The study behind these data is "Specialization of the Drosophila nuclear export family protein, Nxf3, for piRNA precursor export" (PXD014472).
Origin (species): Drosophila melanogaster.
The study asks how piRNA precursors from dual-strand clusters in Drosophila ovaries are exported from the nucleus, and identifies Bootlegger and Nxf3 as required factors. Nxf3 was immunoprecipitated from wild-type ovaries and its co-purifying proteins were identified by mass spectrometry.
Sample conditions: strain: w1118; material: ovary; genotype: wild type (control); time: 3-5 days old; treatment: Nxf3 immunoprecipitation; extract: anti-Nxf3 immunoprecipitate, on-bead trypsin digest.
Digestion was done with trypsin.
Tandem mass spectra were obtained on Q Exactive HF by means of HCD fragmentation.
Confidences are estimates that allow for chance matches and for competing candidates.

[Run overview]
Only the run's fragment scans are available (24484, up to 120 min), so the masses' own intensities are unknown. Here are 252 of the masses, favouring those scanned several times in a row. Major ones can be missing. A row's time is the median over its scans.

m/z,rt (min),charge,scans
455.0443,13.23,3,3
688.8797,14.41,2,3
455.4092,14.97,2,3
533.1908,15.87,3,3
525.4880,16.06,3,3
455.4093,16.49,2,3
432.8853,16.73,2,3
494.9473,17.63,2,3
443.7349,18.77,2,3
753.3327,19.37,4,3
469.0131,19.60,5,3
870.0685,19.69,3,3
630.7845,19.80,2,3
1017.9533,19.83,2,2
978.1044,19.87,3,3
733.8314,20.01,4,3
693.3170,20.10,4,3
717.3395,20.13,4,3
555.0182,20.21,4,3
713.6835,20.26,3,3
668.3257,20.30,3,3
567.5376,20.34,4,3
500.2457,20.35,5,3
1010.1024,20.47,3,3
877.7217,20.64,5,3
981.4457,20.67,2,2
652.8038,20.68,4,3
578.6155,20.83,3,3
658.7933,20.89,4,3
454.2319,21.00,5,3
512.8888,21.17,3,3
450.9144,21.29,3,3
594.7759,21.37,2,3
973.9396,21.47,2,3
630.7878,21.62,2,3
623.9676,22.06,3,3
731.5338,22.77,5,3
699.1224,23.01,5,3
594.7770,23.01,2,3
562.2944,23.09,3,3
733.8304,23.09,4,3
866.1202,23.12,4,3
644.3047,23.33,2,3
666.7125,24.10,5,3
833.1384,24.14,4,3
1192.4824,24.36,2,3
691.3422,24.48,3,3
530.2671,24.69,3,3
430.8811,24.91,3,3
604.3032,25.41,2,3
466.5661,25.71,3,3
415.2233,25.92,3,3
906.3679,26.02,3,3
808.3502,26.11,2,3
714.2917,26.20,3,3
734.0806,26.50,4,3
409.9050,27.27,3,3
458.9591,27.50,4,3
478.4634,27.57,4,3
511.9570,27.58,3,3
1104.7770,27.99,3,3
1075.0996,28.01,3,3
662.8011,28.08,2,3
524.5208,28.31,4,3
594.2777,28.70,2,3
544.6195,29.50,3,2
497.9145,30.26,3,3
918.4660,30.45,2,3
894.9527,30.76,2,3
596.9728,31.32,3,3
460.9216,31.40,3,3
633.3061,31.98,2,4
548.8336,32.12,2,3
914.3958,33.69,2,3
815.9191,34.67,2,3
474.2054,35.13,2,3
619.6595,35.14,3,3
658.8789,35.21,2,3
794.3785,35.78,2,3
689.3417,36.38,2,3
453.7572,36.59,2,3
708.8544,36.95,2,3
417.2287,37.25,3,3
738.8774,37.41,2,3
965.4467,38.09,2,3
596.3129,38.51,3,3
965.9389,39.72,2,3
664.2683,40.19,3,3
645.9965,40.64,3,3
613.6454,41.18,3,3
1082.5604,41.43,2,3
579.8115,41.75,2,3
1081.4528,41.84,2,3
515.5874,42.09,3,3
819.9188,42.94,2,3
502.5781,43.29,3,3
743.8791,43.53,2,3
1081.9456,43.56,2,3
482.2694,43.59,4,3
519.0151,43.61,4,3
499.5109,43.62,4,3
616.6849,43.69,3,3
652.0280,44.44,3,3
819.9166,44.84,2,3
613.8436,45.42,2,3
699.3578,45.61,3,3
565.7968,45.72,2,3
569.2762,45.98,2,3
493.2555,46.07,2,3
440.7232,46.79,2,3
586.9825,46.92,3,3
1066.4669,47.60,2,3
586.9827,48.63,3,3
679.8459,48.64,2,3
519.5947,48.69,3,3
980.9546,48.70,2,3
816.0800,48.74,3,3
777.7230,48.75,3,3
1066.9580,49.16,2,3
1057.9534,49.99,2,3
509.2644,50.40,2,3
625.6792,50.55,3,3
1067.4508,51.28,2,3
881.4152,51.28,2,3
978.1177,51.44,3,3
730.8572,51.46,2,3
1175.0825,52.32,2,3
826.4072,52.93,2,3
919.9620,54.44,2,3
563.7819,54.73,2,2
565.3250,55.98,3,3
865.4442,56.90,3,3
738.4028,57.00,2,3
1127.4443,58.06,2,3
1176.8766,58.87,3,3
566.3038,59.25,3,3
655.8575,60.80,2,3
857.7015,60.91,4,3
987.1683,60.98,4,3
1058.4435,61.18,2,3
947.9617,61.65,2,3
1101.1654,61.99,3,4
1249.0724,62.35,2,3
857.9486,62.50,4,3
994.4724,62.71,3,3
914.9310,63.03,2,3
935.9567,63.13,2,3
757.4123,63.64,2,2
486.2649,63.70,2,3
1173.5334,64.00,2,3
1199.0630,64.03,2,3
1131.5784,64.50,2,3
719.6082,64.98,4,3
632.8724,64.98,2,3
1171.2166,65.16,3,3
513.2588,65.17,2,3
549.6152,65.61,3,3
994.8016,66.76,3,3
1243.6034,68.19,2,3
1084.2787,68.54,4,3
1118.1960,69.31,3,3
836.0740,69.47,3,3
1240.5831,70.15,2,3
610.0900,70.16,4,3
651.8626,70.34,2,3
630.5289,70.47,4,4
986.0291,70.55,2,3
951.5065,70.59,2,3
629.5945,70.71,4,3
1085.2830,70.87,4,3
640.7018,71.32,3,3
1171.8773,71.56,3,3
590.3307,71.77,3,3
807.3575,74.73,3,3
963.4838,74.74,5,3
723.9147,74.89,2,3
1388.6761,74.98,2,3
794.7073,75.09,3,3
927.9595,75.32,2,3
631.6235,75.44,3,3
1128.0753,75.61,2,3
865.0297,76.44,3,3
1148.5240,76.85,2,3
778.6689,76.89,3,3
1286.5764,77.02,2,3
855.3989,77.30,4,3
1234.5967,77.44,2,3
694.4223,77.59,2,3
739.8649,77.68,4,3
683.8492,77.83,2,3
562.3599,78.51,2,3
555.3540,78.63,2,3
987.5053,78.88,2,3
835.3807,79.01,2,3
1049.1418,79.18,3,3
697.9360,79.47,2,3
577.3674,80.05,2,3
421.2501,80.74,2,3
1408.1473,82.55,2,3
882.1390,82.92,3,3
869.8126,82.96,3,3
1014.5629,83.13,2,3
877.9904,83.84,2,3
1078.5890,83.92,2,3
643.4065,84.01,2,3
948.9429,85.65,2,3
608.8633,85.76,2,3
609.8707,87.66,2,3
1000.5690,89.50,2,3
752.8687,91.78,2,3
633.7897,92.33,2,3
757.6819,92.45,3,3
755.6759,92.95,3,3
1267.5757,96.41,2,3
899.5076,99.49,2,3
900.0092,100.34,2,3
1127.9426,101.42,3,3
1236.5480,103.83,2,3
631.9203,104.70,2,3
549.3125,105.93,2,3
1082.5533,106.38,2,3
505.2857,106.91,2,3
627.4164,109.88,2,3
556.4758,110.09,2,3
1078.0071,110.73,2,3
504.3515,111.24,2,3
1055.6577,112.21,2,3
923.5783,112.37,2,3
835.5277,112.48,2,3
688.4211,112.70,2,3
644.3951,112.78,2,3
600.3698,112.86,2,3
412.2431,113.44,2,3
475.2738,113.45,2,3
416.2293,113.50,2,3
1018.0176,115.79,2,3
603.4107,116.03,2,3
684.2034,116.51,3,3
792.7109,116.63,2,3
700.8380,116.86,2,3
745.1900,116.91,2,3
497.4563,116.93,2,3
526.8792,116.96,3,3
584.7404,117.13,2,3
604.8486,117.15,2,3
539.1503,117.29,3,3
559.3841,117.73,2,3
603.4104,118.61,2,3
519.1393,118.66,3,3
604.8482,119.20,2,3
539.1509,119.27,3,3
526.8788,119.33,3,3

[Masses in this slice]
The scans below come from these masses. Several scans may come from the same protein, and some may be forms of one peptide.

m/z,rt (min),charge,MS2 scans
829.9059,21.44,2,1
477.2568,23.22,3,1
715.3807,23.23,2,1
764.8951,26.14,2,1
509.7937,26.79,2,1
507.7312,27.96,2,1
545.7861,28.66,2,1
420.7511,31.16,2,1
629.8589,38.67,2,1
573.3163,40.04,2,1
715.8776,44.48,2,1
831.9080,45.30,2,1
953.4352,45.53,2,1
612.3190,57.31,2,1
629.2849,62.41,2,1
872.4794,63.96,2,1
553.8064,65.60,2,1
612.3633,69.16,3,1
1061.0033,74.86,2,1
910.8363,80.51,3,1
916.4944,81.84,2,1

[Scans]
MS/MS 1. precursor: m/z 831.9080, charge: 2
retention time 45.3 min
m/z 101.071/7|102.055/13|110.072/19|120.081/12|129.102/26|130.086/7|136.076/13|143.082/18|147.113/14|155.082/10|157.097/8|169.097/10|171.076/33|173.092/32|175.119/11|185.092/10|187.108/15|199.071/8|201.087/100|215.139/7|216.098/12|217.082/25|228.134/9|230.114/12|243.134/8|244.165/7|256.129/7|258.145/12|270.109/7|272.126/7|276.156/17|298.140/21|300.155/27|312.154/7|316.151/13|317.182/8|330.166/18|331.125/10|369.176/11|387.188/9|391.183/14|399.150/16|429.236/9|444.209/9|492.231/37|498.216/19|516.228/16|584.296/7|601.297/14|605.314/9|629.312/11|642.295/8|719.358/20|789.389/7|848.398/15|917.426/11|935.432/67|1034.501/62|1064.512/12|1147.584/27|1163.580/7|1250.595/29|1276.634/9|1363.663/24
Match: AEVSEIVSENITDEK [very high, 99%]
Source protein: Stretchin-Mlck, isoform U (Strn-Mlck, A0A0B4KG35)
Peak labels:
ion	m/z
E immonium	102.055
y1-H2O	129.102
y1-NH3	130.086
y1	147.113
internal VS-H2O	169.097
a2	173.092
internal VS	187.108
internal SE-H2O	199.071
b2	201.087
internal IT	215.139
internal SE	217.082
internal NI	228.134
internal EI	243.134
y2-H2O	258.145
y2	276.156
internal EVS-H2O	298.140
b3	300.155
internal SEI-H2O	312.154
internal EVS	316.151
internal SEI	330.166
internal SEN	331.125
b4-H2O	369.176
b4	387.188
y3	391.183
internal VSEI	429.236
internal SENI	444.209
y4	492.231
b5-H2O	498.216
b5	516.228
y5	605.314
b6	629.312
y6	719.358
y7	848.398
y8-H2O	917.426
y8	935.432
y9	1034.501
y10	1147.584
y11	1276.634
y12	1363.663

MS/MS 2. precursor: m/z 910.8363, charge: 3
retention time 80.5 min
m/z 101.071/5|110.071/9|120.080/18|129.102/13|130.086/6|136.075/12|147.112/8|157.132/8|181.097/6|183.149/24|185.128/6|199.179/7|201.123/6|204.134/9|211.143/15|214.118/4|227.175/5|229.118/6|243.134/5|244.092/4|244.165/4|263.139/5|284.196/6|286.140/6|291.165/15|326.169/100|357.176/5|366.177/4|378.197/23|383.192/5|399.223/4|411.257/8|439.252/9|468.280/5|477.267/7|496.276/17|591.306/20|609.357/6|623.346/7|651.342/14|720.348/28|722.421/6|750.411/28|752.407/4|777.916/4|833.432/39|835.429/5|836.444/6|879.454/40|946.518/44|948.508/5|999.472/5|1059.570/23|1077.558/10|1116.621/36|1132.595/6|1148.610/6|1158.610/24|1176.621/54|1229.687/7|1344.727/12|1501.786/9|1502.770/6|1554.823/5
Match: ALSEIHVEPTVPIDIGIIIENVSSGK [very high, 99%]
Source protein: Stretchin-Mlck, isoform U (Strn-Mlck, A0A0B4KG35)
Peak labels:
ion	m/z
H immonium	110.071
y1-H2O	129.102
y1-NH3	130.086
y1	147.112
a2	157.132
internal PI-CO	183.149
b2	185.128
internal II-CO	199.179
internal LS	201.123
y2	204.134
internal PI	211.143
internal NV	214.118
internal II	227.175
internal VE	229.118
internal EI	243.134
internal EN	244.092
a3	244.165
internal IGI	284.196
internal DIG	286.140
y3	291.165
internal VEP	326.169
internal IEN	357.176
internal HVE	366.177
y4	378.197
b4-H2O	383.192
internal IDIG	399.223
internal TVPI	411.257
internal PIDI	439.252
y5	477.267
b5-H2O	496.276
y6	591.306
internal PIDIGI	609.357
a6	623.346
b6	651.342
y7	720.348
a7	722.421
b7	750.411
y8	833.432
b16++	836.444
b8	879.454
y9	946.518
b10	1077.558
y11	1116.621
b11-H2O	1158.610
b11	1176.621
y13	1344.727
b14	1501.786

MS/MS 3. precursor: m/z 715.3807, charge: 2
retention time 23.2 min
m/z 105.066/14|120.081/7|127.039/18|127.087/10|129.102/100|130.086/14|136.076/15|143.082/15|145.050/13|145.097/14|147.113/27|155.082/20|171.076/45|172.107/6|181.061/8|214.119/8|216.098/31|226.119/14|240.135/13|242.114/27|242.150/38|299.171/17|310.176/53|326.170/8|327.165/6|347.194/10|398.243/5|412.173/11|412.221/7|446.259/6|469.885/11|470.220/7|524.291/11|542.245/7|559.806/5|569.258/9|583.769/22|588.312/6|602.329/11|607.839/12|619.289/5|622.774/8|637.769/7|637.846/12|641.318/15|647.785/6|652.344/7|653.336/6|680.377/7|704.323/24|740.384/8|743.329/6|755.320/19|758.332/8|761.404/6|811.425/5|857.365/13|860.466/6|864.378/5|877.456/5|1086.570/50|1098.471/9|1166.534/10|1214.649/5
Match: SQKPEVSEVVAEK [very high, 99%]
Source protein: Stretchin-Mlck, isoform U (Strn-Mlck, A0A0B4KG35)
Peak labels:
ion	m/z
y1-H2O	129.102
y1-NH3	130.086
y1	147.113
b2	216.098
b6-H2O++	326.170
b3-NH3	327.165
y3	347.194
y4	446.259
y11++	607.839
y7	761.404
y8	860.466
y10	1086.570
y11	1214.649

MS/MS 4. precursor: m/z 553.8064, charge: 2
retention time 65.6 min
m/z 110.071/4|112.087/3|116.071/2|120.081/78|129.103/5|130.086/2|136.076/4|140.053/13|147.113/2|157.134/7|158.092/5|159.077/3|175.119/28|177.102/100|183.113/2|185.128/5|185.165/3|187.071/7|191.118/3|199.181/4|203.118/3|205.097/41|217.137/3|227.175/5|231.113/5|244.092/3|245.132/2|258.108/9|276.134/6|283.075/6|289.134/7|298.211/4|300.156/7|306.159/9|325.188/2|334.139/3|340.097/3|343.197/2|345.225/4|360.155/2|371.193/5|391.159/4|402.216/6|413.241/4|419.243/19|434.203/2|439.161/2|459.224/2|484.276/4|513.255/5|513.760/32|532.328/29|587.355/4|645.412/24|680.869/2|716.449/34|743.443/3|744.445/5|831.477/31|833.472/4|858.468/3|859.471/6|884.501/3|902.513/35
Match: GFADALILMR [very high, 99%]
Source protein: Ribonucleoside-diphosphate reductase large subunit (RnrL, P48591)
Peak labels:
ion	m/z
R-NH3 immonium	112.087
F immonium	120.081
internal AL-CO	157.134
y1-NH3	158.092
internal AD-CO	159.077
y1	175.119
a2	177.102
internal AL	185.128
internal AD	187.071
internal LI-CO	199.181
b2	205.097
internal LM-CO	217.137
internal LI	227.175
internal LM	245.132
internal ADA	258.108
b3	276.134
y2-NH3	289.134
internal ALI	298.211
internal DAL	300.156
y2	306.159
internal FAD	334.139
internal ADAL	371.193
b4	391.159
y3-NH3	402.216
internal DALI	413.241
y3	419.243
y4	532.328
y5	645.412
y6	716.449
y7	831.477
y8-H2O	884.501
y8	902.513

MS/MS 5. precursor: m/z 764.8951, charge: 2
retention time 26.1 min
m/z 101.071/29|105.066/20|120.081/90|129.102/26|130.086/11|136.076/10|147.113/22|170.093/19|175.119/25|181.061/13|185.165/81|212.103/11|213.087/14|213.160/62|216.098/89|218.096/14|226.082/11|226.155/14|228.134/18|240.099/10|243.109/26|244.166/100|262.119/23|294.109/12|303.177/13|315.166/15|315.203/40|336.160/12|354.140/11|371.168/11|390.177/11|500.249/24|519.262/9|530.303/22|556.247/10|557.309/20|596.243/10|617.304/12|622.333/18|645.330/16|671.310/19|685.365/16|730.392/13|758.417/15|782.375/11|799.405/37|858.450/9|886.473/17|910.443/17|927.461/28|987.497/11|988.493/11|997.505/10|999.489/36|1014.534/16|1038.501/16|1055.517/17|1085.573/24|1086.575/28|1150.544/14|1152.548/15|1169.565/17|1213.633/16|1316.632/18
Match: LVFNQQNQNQAPK [very high, 99%]
Source protein: Stretchin-Mlck, isoform U (Strn-Mlck, A0A0B4KG35)
Peak labels:
ion	m/z
Q immonium	101.071
F immonium	120.081
y1-H2O	129.102
y1-NH3	130.086
y1	147.113
a2	185.165
b2	213.160
y2-H2O	226.155
internal NQ	243.109
y2	244.166
internal FN	262.119
y3	315.203
internal NQQ	371.168
internal FNQ	390.177
y5	557.309
y6	685.365
b6	730.392
y7-NH3	782.375
y7	799.405
y8-NH3	910.443
y8	927.461
y9-NH3	1038.501
y9	1055.517
y10-NH3	1152.548
y10	1169.565
y11	1316.632

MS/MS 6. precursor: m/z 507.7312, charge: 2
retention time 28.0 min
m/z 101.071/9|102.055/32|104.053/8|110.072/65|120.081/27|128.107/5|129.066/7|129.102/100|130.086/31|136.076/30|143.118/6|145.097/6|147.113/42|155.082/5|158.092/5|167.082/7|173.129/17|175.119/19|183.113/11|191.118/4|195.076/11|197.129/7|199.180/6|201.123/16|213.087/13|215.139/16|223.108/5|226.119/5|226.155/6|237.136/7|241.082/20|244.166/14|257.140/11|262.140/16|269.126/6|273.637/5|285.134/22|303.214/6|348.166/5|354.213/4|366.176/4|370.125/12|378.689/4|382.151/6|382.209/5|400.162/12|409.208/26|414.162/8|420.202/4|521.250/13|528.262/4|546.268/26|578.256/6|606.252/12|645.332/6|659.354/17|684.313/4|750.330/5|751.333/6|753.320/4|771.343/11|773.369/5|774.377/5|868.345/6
Match: [Gln->pyro-Glu]-QEEVHFDK [very high, 99%]
Source protein: Ribonucleoside-diphosphate reductase large subunit (RnrL, P48591)
Peak labels:
ion	m/z
Q immonium	101.071
E immonium	102.055
H immonium	110.072
F immonium	120.081
y1-H2O	129.102
y1-NH3	130.086
y1	147.113
a2	213.087
b2	241.082
y2	262.140
y4++	273.637
internal EVH-H2O	348.166
internal EVH	366.176
b3	370.125
y6-H2O++	378.689
internal HFD	400.162
y3	409.208
y4-H2O	528.262
y4	546.268
a5	578.256
b5	606.252
y5	645.332
b6	753.320
y6	774.377
b7	868.345

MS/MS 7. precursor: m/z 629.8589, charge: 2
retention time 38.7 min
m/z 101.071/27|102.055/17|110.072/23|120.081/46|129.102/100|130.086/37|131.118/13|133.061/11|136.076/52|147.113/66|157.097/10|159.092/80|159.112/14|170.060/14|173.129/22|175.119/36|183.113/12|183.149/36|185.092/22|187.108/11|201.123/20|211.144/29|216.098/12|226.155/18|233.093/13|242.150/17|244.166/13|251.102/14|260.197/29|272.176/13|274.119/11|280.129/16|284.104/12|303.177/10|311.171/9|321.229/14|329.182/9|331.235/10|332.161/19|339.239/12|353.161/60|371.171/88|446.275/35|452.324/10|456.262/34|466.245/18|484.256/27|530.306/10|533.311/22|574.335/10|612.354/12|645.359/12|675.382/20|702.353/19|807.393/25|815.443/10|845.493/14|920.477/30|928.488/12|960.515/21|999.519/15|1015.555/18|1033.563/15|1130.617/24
Match: KPIITMEDAIK [very high, 99%]
Source protein: Protein nanos (nanos, P25724)
Peak labels:
ion	m/z
E immonium	102.055
y1-H2O	129.102
y1-NH3	130.086
y1	147.113
b2	226.155
y2	260.197
b3-H2O	321.229
y3	331.235
b3	339.239
b4	452.324
y7	807.393
y8	920.477
b8	928.488
b9	999.519
y9-H2O	1015.555
y9	1033.563
y10	1130.617

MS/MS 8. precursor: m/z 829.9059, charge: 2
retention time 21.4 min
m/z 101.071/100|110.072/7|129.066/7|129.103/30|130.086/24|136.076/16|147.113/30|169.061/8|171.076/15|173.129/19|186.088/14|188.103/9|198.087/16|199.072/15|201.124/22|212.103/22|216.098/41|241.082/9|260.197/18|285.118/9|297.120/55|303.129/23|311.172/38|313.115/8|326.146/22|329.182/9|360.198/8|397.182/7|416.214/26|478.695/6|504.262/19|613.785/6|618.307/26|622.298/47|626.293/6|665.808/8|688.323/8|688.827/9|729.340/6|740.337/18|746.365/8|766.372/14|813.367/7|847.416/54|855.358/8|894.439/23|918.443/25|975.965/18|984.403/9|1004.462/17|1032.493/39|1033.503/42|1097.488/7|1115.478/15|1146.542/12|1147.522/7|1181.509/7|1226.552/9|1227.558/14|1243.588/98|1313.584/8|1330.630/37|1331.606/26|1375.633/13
Match: LSQSPNNATQNDEIK [very high, 99%]
Source protein: Stretchin-Mlck, isoform U (Strn-Mlck, A0A0B4KG35)
Peak labels:
ion	m/z
Q immonium	101.071
y1-H2O	129.103
y1-NH3	130.086
y1	147.113
a2	173.129
internal NA	186.088
internal SQ-CO	188.103
internal SQ-H2O	198.087
b2	201.124
internal PN	212.103
internal SQ	216.098
y2	260.197
internal SQS-H2O	285.118
internal SQS	303.129
b3-H2O	311.172
internal PNN	326.146
b3	329.182
internal PNNA	397.182
b4	416.214
y4	504.262
y11-NH3++	613.785
y5	618.307
y11++	622.298
internal PNNATQ	626.293
y12++	665.808
y6-NH3	729.340
y6	746.365
y7	847.416
y8	918.443
y9	1032.493
y9 iso1	1033.503
y10	1146.542
y11-NH3	1226.552
y11	1243.588
y12-NH3	1313.584
y12	1330.630

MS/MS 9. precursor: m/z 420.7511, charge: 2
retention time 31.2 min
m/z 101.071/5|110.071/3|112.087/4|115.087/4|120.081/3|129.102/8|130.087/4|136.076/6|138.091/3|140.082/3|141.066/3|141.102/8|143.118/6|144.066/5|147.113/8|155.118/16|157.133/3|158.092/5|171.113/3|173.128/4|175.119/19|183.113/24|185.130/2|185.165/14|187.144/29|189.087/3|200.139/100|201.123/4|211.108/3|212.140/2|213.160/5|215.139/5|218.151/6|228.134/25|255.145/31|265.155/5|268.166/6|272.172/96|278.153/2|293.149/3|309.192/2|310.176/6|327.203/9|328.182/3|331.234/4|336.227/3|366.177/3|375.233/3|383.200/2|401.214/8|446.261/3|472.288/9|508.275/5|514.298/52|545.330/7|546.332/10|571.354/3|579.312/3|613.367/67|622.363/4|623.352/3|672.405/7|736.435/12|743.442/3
Match: NLVLEPR [very high, 99%]
Source protein: T-complex protein 1 subunit gamma (CCT3, P48605)
Peak labels:
ion	m/z
R-NH3 immonium	112.087
y1-NH3	158.092
y1	175.119
internal LV-CO	185.165
a2	200.139
b2-NH3	211.108
internal LV	213.160
b2	228.134
y2-NH3	255.145
y2	272.172
b3-H2O	309.192
b3-NH3	310.176
b3	327.203
y3-H2O	383.200
y3	401.214
y4	514.298
y5	613.367

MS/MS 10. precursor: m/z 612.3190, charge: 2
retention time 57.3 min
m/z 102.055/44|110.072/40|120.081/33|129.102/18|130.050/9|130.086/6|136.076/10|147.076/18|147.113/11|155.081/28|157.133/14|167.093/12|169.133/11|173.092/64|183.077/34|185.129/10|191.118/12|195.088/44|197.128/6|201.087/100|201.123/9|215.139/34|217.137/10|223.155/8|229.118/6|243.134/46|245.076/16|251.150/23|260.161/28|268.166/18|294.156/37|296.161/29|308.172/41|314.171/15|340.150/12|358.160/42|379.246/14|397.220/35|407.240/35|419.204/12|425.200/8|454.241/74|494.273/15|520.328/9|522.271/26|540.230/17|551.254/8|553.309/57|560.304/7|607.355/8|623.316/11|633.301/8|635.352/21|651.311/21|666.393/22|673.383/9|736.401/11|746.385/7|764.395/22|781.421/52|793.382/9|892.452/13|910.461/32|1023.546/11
Match: EALEDIVGHLQ [very high, 99%]
Source protein: T-complex protein 1 subunit gamma (CCT3, P48605)
Peak labels:
ion	m/z
a1	102.055
H immonium	110.072
y1-NH3	130.050
y1	147.076
internal AL-CO	157.133
internal GH-CO	167.093
a2	173.092
b2-H2O	183.077
internal AL	185.129
internal GH	195.088
b2	201.087
internal DI-CO	201.123
internal HL-CO	223.155
internal DI	229.118
y2-NH3	243.134
internal ED	245.076
internal HL	251.150
y2	260.161
internal VGH	294.156
b3-H2O	296.161
internal GHL	308.172
b3	314.171
internal LED-H2O	340.150
internal LED	358.160
y3	397.220
internal IVGH	407.240
b4-H2O	425.200
y4	454.241
b5-H2O	540.230
y5	553.309
y6	666.393
y7-NH3	764.395
y7	781.421
y8-H2O	892.452
y8	910.461
y9	1023.546

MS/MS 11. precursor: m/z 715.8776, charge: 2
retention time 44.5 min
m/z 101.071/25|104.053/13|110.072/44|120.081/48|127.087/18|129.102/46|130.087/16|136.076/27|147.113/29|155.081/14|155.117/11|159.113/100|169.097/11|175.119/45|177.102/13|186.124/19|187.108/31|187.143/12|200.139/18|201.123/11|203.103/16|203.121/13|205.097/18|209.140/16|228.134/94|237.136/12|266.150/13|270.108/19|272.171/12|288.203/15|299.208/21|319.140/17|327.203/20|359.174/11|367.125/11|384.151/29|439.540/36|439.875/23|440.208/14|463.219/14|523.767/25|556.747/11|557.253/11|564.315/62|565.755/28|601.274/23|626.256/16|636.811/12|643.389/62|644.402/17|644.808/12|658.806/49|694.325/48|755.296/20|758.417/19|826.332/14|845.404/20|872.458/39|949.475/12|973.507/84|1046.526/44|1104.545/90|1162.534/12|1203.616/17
Match: GGIVMTNDGNAILR [very high, 99%]
Source protein: T-complex protein 1 subunit gamma (CCT3, P48605)
Peak labels:
ion	m/z
M immonium	104.053
y1	175.119
a3	200.139
b3	228.134
y2	288.203
a4	299.208
b4	327.203
y6	643.389
y7	758.417
y8	872.458
y9	973.507
y10	1104.545
y11	1203.616

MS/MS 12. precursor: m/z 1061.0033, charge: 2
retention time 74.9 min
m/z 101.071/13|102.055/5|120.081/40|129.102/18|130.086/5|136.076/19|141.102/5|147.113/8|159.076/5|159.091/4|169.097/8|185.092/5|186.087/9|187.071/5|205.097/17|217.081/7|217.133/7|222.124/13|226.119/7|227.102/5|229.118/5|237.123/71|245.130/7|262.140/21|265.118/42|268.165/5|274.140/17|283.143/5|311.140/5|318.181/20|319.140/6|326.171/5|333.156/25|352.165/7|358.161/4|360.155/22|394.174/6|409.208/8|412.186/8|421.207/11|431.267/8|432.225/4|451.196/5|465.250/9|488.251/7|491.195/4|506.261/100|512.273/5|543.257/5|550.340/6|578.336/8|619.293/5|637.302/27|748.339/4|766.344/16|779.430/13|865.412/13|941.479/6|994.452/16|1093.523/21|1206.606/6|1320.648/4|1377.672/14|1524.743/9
Match: TYFGQFGNIVEVEMPFDK [very high, 99%]
Source protein: RNA-binding protein squid (sqd, Q08473)
Peak labels:
ion	m/z
Q immonium	101.071
E immonium	102.055
F immonium	120.081
y1-H2O	129.102
y1-NH3	130.086
Y immonium	136.076
y1	147.113
internal GQ	186.087
internal FG	205.097
internal PF-CO	217.133
internal VE	229.118
a2	237.123
internal PF	245.130
y2	262.140
b2	265.118
internal YF-CO	283.143
internal YF	311.140
internal FGN	319.140
internal FGQ	333.156
internal EVE	358.161
internal VEM	360.155
b3-H2O	394.174
y3	409.208
b3	412.186
internal FGNI	432.225
b4-H2O	451.196
y4-H2O	488.251
internal MPFD	491.195
y4	506.261
y5-H2O	619.293
y5	637.302
y6-H2O	748.339
y6	766.344
y7	865.412
y8	994.452
y9	1093.523
y10	1206.606
y11	1320.648
y12	1377.672
y13	1524.743

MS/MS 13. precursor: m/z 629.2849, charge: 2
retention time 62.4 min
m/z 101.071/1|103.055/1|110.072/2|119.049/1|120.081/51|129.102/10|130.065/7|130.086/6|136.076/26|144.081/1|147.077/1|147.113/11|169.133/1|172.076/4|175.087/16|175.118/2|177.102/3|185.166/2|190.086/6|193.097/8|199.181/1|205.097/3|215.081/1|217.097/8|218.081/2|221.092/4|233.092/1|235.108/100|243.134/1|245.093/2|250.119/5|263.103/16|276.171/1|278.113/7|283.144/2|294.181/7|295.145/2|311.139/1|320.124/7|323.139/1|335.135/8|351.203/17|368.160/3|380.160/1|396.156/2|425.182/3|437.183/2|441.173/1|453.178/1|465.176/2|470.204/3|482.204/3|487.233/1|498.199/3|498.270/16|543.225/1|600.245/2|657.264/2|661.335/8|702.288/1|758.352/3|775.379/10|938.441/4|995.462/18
Match: DFGYNYFGFK [very high, 99%]
Source protein: Ribonucleoside-diphosphate reductase large subunit (RnrL, P48591)
Peak labels:
ion	m/z
F immonium	120.081
y1-H2O	129.102
y1-NH3	130.086
Y immonium	136.076
y1	147.113
internal FG-CO	177.102
internal GY-CO	193.097
internal FG	205.097
internal GY	221.092
a2	235.108
b2-H2O	245.093
internal YN-CO	250.119
b2	263.103
y2-H2O	276.171
internal YN	278.113
internal YF-CO	283.144
y2	294.181
internal YF	311.139
b3	320.124
internal GYN	335.135
y3	351.203
internal FGY	368.160
internal NYF	425.182
internal YNY	441.173
b4-H2O	465.176
internal FGYN	482.204
internal GYNY	498.199
y4	498.270
y5	661.335
y6-NH3	758.352
y6	775.379
y7	938.441
y8	995.462

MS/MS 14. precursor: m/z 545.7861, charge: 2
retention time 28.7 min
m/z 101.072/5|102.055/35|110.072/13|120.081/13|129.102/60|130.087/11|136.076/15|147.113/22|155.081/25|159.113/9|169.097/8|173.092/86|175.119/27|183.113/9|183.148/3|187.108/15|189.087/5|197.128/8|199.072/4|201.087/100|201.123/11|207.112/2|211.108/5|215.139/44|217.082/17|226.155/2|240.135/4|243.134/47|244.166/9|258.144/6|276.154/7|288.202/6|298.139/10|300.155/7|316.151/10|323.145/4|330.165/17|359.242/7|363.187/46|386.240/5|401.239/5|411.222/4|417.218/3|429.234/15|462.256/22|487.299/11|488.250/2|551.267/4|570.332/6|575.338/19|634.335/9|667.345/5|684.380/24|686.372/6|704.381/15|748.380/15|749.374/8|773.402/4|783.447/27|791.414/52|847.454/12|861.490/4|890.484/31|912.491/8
Match: AEVSEIVSEK [very high, 99%]
Source protein: Stretchin-Mlck, isoform U (Strn-Mlck, A0A0B4KG35)
Peak labels:
ion	m/z
E immonium	102.055
y1-H2O	129.102
y1-NH3	130.087
y1	147.113
internal VS-CO	159.113
internal VS-H2O	169.097
a2	173.092
internal VS	187.108
internal SE-CO	189.087
internal SE-H2O	199.072
b2	201.087
internal EI-CO	215.139
internal SE	217.082
internal EI	243.134
y2-H2O	258.144
y2	276.154
internal EVS-H2O	298.139
b3	300.155
internal EVS	316.151
internal SEI	330.165
y3	363.187
internal VSEI	429.234
y4	462.256
y5	575.338
y6-H2O	686.372
y6	704.381
y7-H2O	773.402
y7	791.414
y8	890.484

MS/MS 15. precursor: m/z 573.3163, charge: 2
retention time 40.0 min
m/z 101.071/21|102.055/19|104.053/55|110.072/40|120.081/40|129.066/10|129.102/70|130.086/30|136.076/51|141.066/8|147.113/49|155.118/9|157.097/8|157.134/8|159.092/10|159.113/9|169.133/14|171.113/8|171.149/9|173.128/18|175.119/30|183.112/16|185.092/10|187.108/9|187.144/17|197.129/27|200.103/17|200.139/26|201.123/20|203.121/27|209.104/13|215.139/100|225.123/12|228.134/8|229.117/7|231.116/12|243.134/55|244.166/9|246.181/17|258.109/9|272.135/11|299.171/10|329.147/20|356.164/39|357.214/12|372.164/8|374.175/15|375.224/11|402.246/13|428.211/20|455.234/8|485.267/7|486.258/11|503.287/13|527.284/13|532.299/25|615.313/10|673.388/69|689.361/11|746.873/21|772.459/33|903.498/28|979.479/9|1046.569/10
Match: ELMVVAQEVK [very high, 99%]
Source protein: Ribosomal RNA processing protein 1 homolog (Nnp-1, Q9VJZ7)
Peak labels:
ion	m/z
Q immonium	101.071
a1	102.055
M immonium	104.053
y1-H2O	129.102
y1-NH3	130.086
y1	147.113
internal VA	171.113
internal AQ	200.103
internal EV-CO	201.123
internal MV-CO	203.121
a2	215.139
b2-H2O	225.123
internal EV	229.117
internal MV	231.116
b2	243.134
y2	246.181
internal QE	258.109
internal VAQ	299.171
internal AQE	329.147
b3-H2O	356.164
y3-H2O	357.214
b3	374.175
y3	375.224
internal VAQE	428.211
b4-H2O	455.234
y4-H2O	485.267
y4-NH3	486.258
y4	503.287
y6	673.388
y7	772.459
y8	903.498

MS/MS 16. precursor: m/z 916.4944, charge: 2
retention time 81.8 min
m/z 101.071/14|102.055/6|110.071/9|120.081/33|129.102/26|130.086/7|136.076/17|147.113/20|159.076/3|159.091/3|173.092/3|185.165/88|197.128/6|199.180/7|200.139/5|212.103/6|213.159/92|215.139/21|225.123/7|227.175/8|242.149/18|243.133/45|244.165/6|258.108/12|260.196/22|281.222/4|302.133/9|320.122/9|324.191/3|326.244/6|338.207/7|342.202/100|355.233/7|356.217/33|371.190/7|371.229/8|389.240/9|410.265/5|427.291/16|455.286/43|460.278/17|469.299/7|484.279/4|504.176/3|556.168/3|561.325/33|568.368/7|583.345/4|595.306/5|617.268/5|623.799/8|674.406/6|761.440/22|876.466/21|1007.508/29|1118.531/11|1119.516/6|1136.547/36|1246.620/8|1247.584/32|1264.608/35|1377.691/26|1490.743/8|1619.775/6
Match: VIELLQEMDSITAELK [very high, 99%]
Source protein: Stretchin-Mlck, isoform U (Strn-Mlck, A0A0B4KG35)
Peak labels:
ion	m/z
Q immonium	101.071
E immonium	102.055
y1-H2O	129.102
y1-NH3	130.086
y1	147.113
internal TA	173.092
a2	185.165
internal IT-H2O	197.128
internal LL-CO	199.180
b2	213.159
internal IT	215.139
internal IE-H2O	225.123
internal LL	227.175
internal LQ	242.149
internal IE	243.133
internal QE	258.108
y2	260.196
internal TAE	302.133
b3-H2O	324.191
internal IEL-H2O	338.207
b3	342.202
internal LLQ	355.233
internal IEL	356.217
internal LQE	371.190
y3-H2O	371.229
y3	389.240
a4	427.291
b4	455.286
y4	460.278
internal IELL	469.299
internal ELLQ	484.279
internal QEMD	504.176
y5	561.325
b5	568.368
y11-H2O++	623.799
y6	674.406
y7	761.440
y8	876.466
y9	1007.508
y10-H2O	1118.531
y10-NH3	1119.516
y10	1136.547
y11-NH3	1247.584
y11	1264.608
y12	1377.691

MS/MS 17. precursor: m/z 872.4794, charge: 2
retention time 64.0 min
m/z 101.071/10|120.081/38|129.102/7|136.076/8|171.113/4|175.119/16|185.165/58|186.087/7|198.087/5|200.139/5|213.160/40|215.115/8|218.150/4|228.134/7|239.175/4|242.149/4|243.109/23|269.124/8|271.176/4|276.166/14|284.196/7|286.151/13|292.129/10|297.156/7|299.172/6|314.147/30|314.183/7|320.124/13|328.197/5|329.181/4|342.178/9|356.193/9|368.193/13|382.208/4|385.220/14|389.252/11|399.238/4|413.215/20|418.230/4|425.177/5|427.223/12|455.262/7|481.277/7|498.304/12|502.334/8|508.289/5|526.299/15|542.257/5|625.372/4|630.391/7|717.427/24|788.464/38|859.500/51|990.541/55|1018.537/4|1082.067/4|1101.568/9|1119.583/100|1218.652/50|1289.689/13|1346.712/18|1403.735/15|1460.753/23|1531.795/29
Match: LVAGGGAVEMAASQLLTR [very high, 99%]
Source protein: T-complex protein 1 subunit gamma (CCT3, P48605)
Peak labels:
ion	m/z
Q immonium	101.071
internal VA	171.113
y1	175.119
a2	185.165
internal AGG	186.087
b2	213.160
internal VAG	228.134
internal QL	242.149
internal AGGG	243.109
y2	276.166
b3	284.196
internal SQL	329.181
y3	389.252
b6	455.262
a7	498.304
y4	502.334
b7-H2O	508.289
b7	526.299
b8	625.372
y5	630.391
y6	717.427
y7	788.464
y8	859.500
y9	990.541
y10-H2O	1101.568
y10	1119.583
y11	1218.652
y12	1289.689
y13	1346.712
y14	1403.735
y15	1460.753
y16	1531.795

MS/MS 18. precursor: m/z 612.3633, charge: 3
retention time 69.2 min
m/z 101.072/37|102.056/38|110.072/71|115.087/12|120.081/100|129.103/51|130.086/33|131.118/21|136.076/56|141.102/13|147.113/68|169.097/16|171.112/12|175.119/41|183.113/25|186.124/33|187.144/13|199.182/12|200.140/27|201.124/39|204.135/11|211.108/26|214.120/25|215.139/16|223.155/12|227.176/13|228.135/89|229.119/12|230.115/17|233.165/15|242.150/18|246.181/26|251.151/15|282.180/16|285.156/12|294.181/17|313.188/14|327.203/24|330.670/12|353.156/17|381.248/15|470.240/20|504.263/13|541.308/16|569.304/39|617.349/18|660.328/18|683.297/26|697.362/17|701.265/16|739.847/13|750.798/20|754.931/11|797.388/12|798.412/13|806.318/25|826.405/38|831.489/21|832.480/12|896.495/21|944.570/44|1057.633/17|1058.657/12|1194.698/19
Match: INVVSQHILTIIEEVK [very high, 99%]
Source protein: Stretchin-Mlck, isoform U (Strn-Mlck, A0A0B4KG35)
Peak labels:
ion	m/z
Q immonium	101.072
E immonium	102.056
H immonium	110.072
y1-H2O	129.103
y1-NH3	130.086
y1	147.113
a2	200.140
b2-NH3	211.108
b2	228.135
y2	246.181
internal NVV	313.188
b3	327.203
internal SQH	353.156
y4	504.263
y5	617.349
y13++	754.931
y7	831.489
y8	944.570
y9	1057.633
y10	1194.698

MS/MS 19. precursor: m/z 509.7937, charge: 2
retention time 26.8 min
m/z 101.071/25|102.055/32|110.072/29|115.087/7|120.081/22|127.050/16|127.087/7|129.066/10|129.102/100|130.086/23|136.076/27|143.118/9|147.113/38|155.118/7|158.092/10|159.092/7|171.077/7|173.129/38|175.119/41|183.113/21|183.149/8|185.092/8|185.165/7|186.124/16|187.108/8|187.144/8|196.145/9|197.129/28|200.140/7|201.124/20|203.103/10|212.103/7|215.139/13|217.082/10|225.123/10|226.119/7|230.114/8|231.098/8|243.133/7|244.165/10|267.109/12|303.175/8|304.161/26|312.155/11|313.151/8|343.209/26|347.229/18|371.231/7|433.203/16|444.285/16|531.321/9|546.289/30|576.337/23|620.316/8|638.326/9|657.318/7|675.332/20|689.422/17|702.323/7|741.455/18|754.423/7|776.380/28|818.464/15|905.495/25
Match: LSELTQTVK [very high, 99%]
Source protein: Stretchin-Mlck, isoform U (Strn-Mlck, A0A0B4KG35)
Peak labels:
ion	m/z
Q immonium	101.071
E immonium	102.055
y1-H2O	129.102
y1-NH3	130.086
y1	147.113
a2	173.129
b2-H2O	183.113
b2	201.124
b3-H2O	312.155
y3	347.229
y5	576.337
y6	689.422
y7	818.464
y8	905.495
Likely interfering peptide: AKHEATITELEER, 3+, precursor 509.60. Ions: y1 175.119, b2 200.140, y2 304.161, y3 433.203, y4 546.289, b6 638.326, y5 675.332, y6 776.380

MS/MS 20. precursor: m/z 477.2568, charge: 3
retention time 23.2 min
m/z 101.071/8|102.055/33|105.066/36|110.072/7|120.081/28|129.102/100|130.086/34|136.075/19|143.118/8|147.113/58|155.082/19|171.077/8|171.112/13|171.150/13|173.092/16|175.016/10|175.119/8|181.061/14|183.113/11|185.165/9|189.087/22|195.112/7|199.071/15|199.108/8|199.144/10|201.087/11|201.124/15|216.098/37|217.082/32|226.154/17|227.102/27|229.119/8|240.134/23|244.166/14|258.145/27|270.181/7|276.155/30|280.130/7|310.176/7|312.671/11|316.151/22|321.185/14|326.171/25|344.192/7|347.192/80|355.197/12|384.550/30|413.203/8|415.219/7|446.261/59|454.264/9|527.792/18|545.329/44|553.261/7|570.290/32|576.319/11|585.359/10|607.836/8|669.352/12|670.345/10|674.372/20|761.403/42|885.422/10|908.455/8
The same neutral mass as scan 3, at another charge and at about the same time. Shared peaks include that scan's b2, y1, y3, y4, y7 and y11++.
Match: SQKPEVSEVVAEK [very high, 99%]
Source protein: Stretchin-Mlck, isoform U (Strn-Mlck, A0A0B4KG35)
Peak labels:
ion	m/z
Q immonium	101.071
E immonium	102.055
y1-H2O	129.102
y1-NH3	130.086
internal VA-CO	143.118
y1	147.113
internal VA	171.112
internal VV-CO	171.150
internal AE-CO	173.092
internal SE-CO	189.087
b2-NH3	199.071
internal PE-CO	199.108
internal VV	199.144
internal AE	201.087
internal EV-CO	201.124
b2	216.098
internal SE	217.082
internal KP	226.154
internal PE	227.102
internal EV	229.119
y2-H2O	258.145
internal VVA	270.181
y2	276.155
internal EVS	316.151
internal PEV	326.171
b3	344.192
y3	347.192
internal KPE	355.197
internal PEVS	413.203
internal VSEV	415.219
y4	446.261
internal KPEV	454.264
y5	545.329
b5-NH3	553.261
b5	570.290
y11++	607.836
b6	669.352
y6	674.372
y7	761.403

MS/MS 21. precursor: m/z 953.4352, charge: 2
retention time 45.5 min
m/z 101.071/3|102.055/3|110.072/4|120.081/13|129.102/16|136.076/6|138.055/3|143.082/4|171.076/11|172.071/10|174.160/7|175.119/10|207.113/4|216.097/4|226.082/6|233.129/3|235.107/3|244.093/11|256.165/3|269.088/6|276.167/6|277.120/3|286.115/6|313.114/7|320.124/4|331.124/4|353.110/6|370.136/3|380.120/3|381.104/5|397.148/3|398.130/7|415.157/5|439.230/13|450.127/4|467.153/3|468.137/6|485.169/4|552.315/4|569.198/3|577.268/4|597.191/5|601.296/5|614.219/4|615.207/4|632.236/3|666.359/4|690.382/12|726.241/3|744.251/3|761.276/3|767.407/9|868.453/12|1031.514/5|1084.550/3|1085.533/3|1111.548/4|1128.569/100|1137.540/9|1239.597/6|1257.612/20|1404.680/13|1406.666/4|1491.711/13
Match: GNNESFEPYTTNIYTR [very high, 99%]
Source protein: Ribonucleoside-diphosphate reductase large subunit (RnrL, P48591)
Peak labels:
ion	m/z
E immonium	102.055
F immonium	120.081
Y immonium	136.076
b2	172.071
y1	175.119
internal SF-CO	207.113
internal TN	216.097
internal NE-H2O	226.082
internal SF	235.107
internal NE	244.093
b3-NH3	269.088
y2	276.167
internal FE	277.120
b3	286.115
internal NES-H2O	313.114
internal NES	331.124
b4-H2O	397.148
b4-NH3	398.130
b4	415.157
y3	439.230
y4	552.315
b6-NH3	632.236
y5	666.359
b7-NH3	761.276
y6	767.407
y7	868.453
y8	1031.514
y9-NH3	1111.548
y9	1128.569
y10-H2O	1239.597
y10	1257.612
y11	1404.680
y12	1491.711

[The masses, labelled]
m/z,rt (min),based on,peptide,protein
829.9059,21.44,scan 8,LSQSPNNATQNDEIK,Strn-Mlck
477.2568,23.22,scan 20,SQKPEVSEVVAEK,Strn-Mlck
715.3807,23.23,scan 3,SQKPEVSEVVAEK,Strn-Mlck
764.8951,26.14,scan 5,LVFNQQNQNQAPK,Strn-Mlck
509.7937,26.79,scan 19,LSELTQTVK,Strn-Mlck
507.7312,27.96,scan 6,[Gln->pyro-Glu]-QEEVHFDK,RnrL
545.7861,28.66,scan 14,AEVSEIVSEK,Strn-Mlck
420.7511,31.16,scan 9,NLVLEPR,CCT3
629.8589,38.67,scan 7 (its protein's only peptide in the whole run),KPIITMEDAIK,nanos (rests on one peptide)
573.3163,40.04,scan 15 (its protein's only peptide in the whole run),ELMVVAQEVK,Nnp-1 (rests on one peptide)
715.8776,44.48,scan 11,GGIVMTNDGNAILR,CCT3
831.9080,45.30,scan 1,AEVSEIVSENITDEK,Strn-Mlck
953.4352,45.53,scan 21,GNNESFEPYTTNIYTR,RnrL
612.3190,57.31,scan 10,EALEDIVGHLQ,CCT3
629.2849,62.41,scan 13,DFGYNYFGFK,RnrL
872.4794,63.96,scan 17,LVAGGGAVEMAASQLLTR,CCT3
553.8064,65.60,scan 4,GFADALILMR,RnrL
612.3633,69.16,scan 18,INVVSQHILTIIEEVK,Strn-Mlck
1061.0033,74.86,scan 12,TYFGQFGNIVEVEMPFDK,sqd
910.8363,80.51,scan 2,ALSEIHVEPTVPIDIGIIIENVSSGK,Strn-Mlck
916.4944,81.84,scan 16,VIELLQEMDSITAELK,Strn-Mlck

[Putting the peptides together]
- Scans 1, 2, 3, 5, 8, 14, 16, 18, 19 and 20: 9 peptides of Stretchin-Mlck, isoform U (Strn-Mlck, A0A0B4KG35). These scans cover residues 526-538, 2129-2170, 2388-2402, 2512-2520, 2673-2685, 3466-3481, 3557-3566 and 4077-4091 of its 8255 residues.
- Scans 4, 6, 13 and 21: 4 peptides of Ribonucleoside-diphosphate reductase large subunit (RnrL, P48591). These scans cover residues 21-28, 151-160, 518-527 and 623-638 of its 812 residues.
- Scans 9, 10, 11 and 17: 4 peptides of T-complex protein 1 subunit gamma (CCT3, P48605). These scans cover residues 56-69, 129-139 and 402-426 of its 544 residues.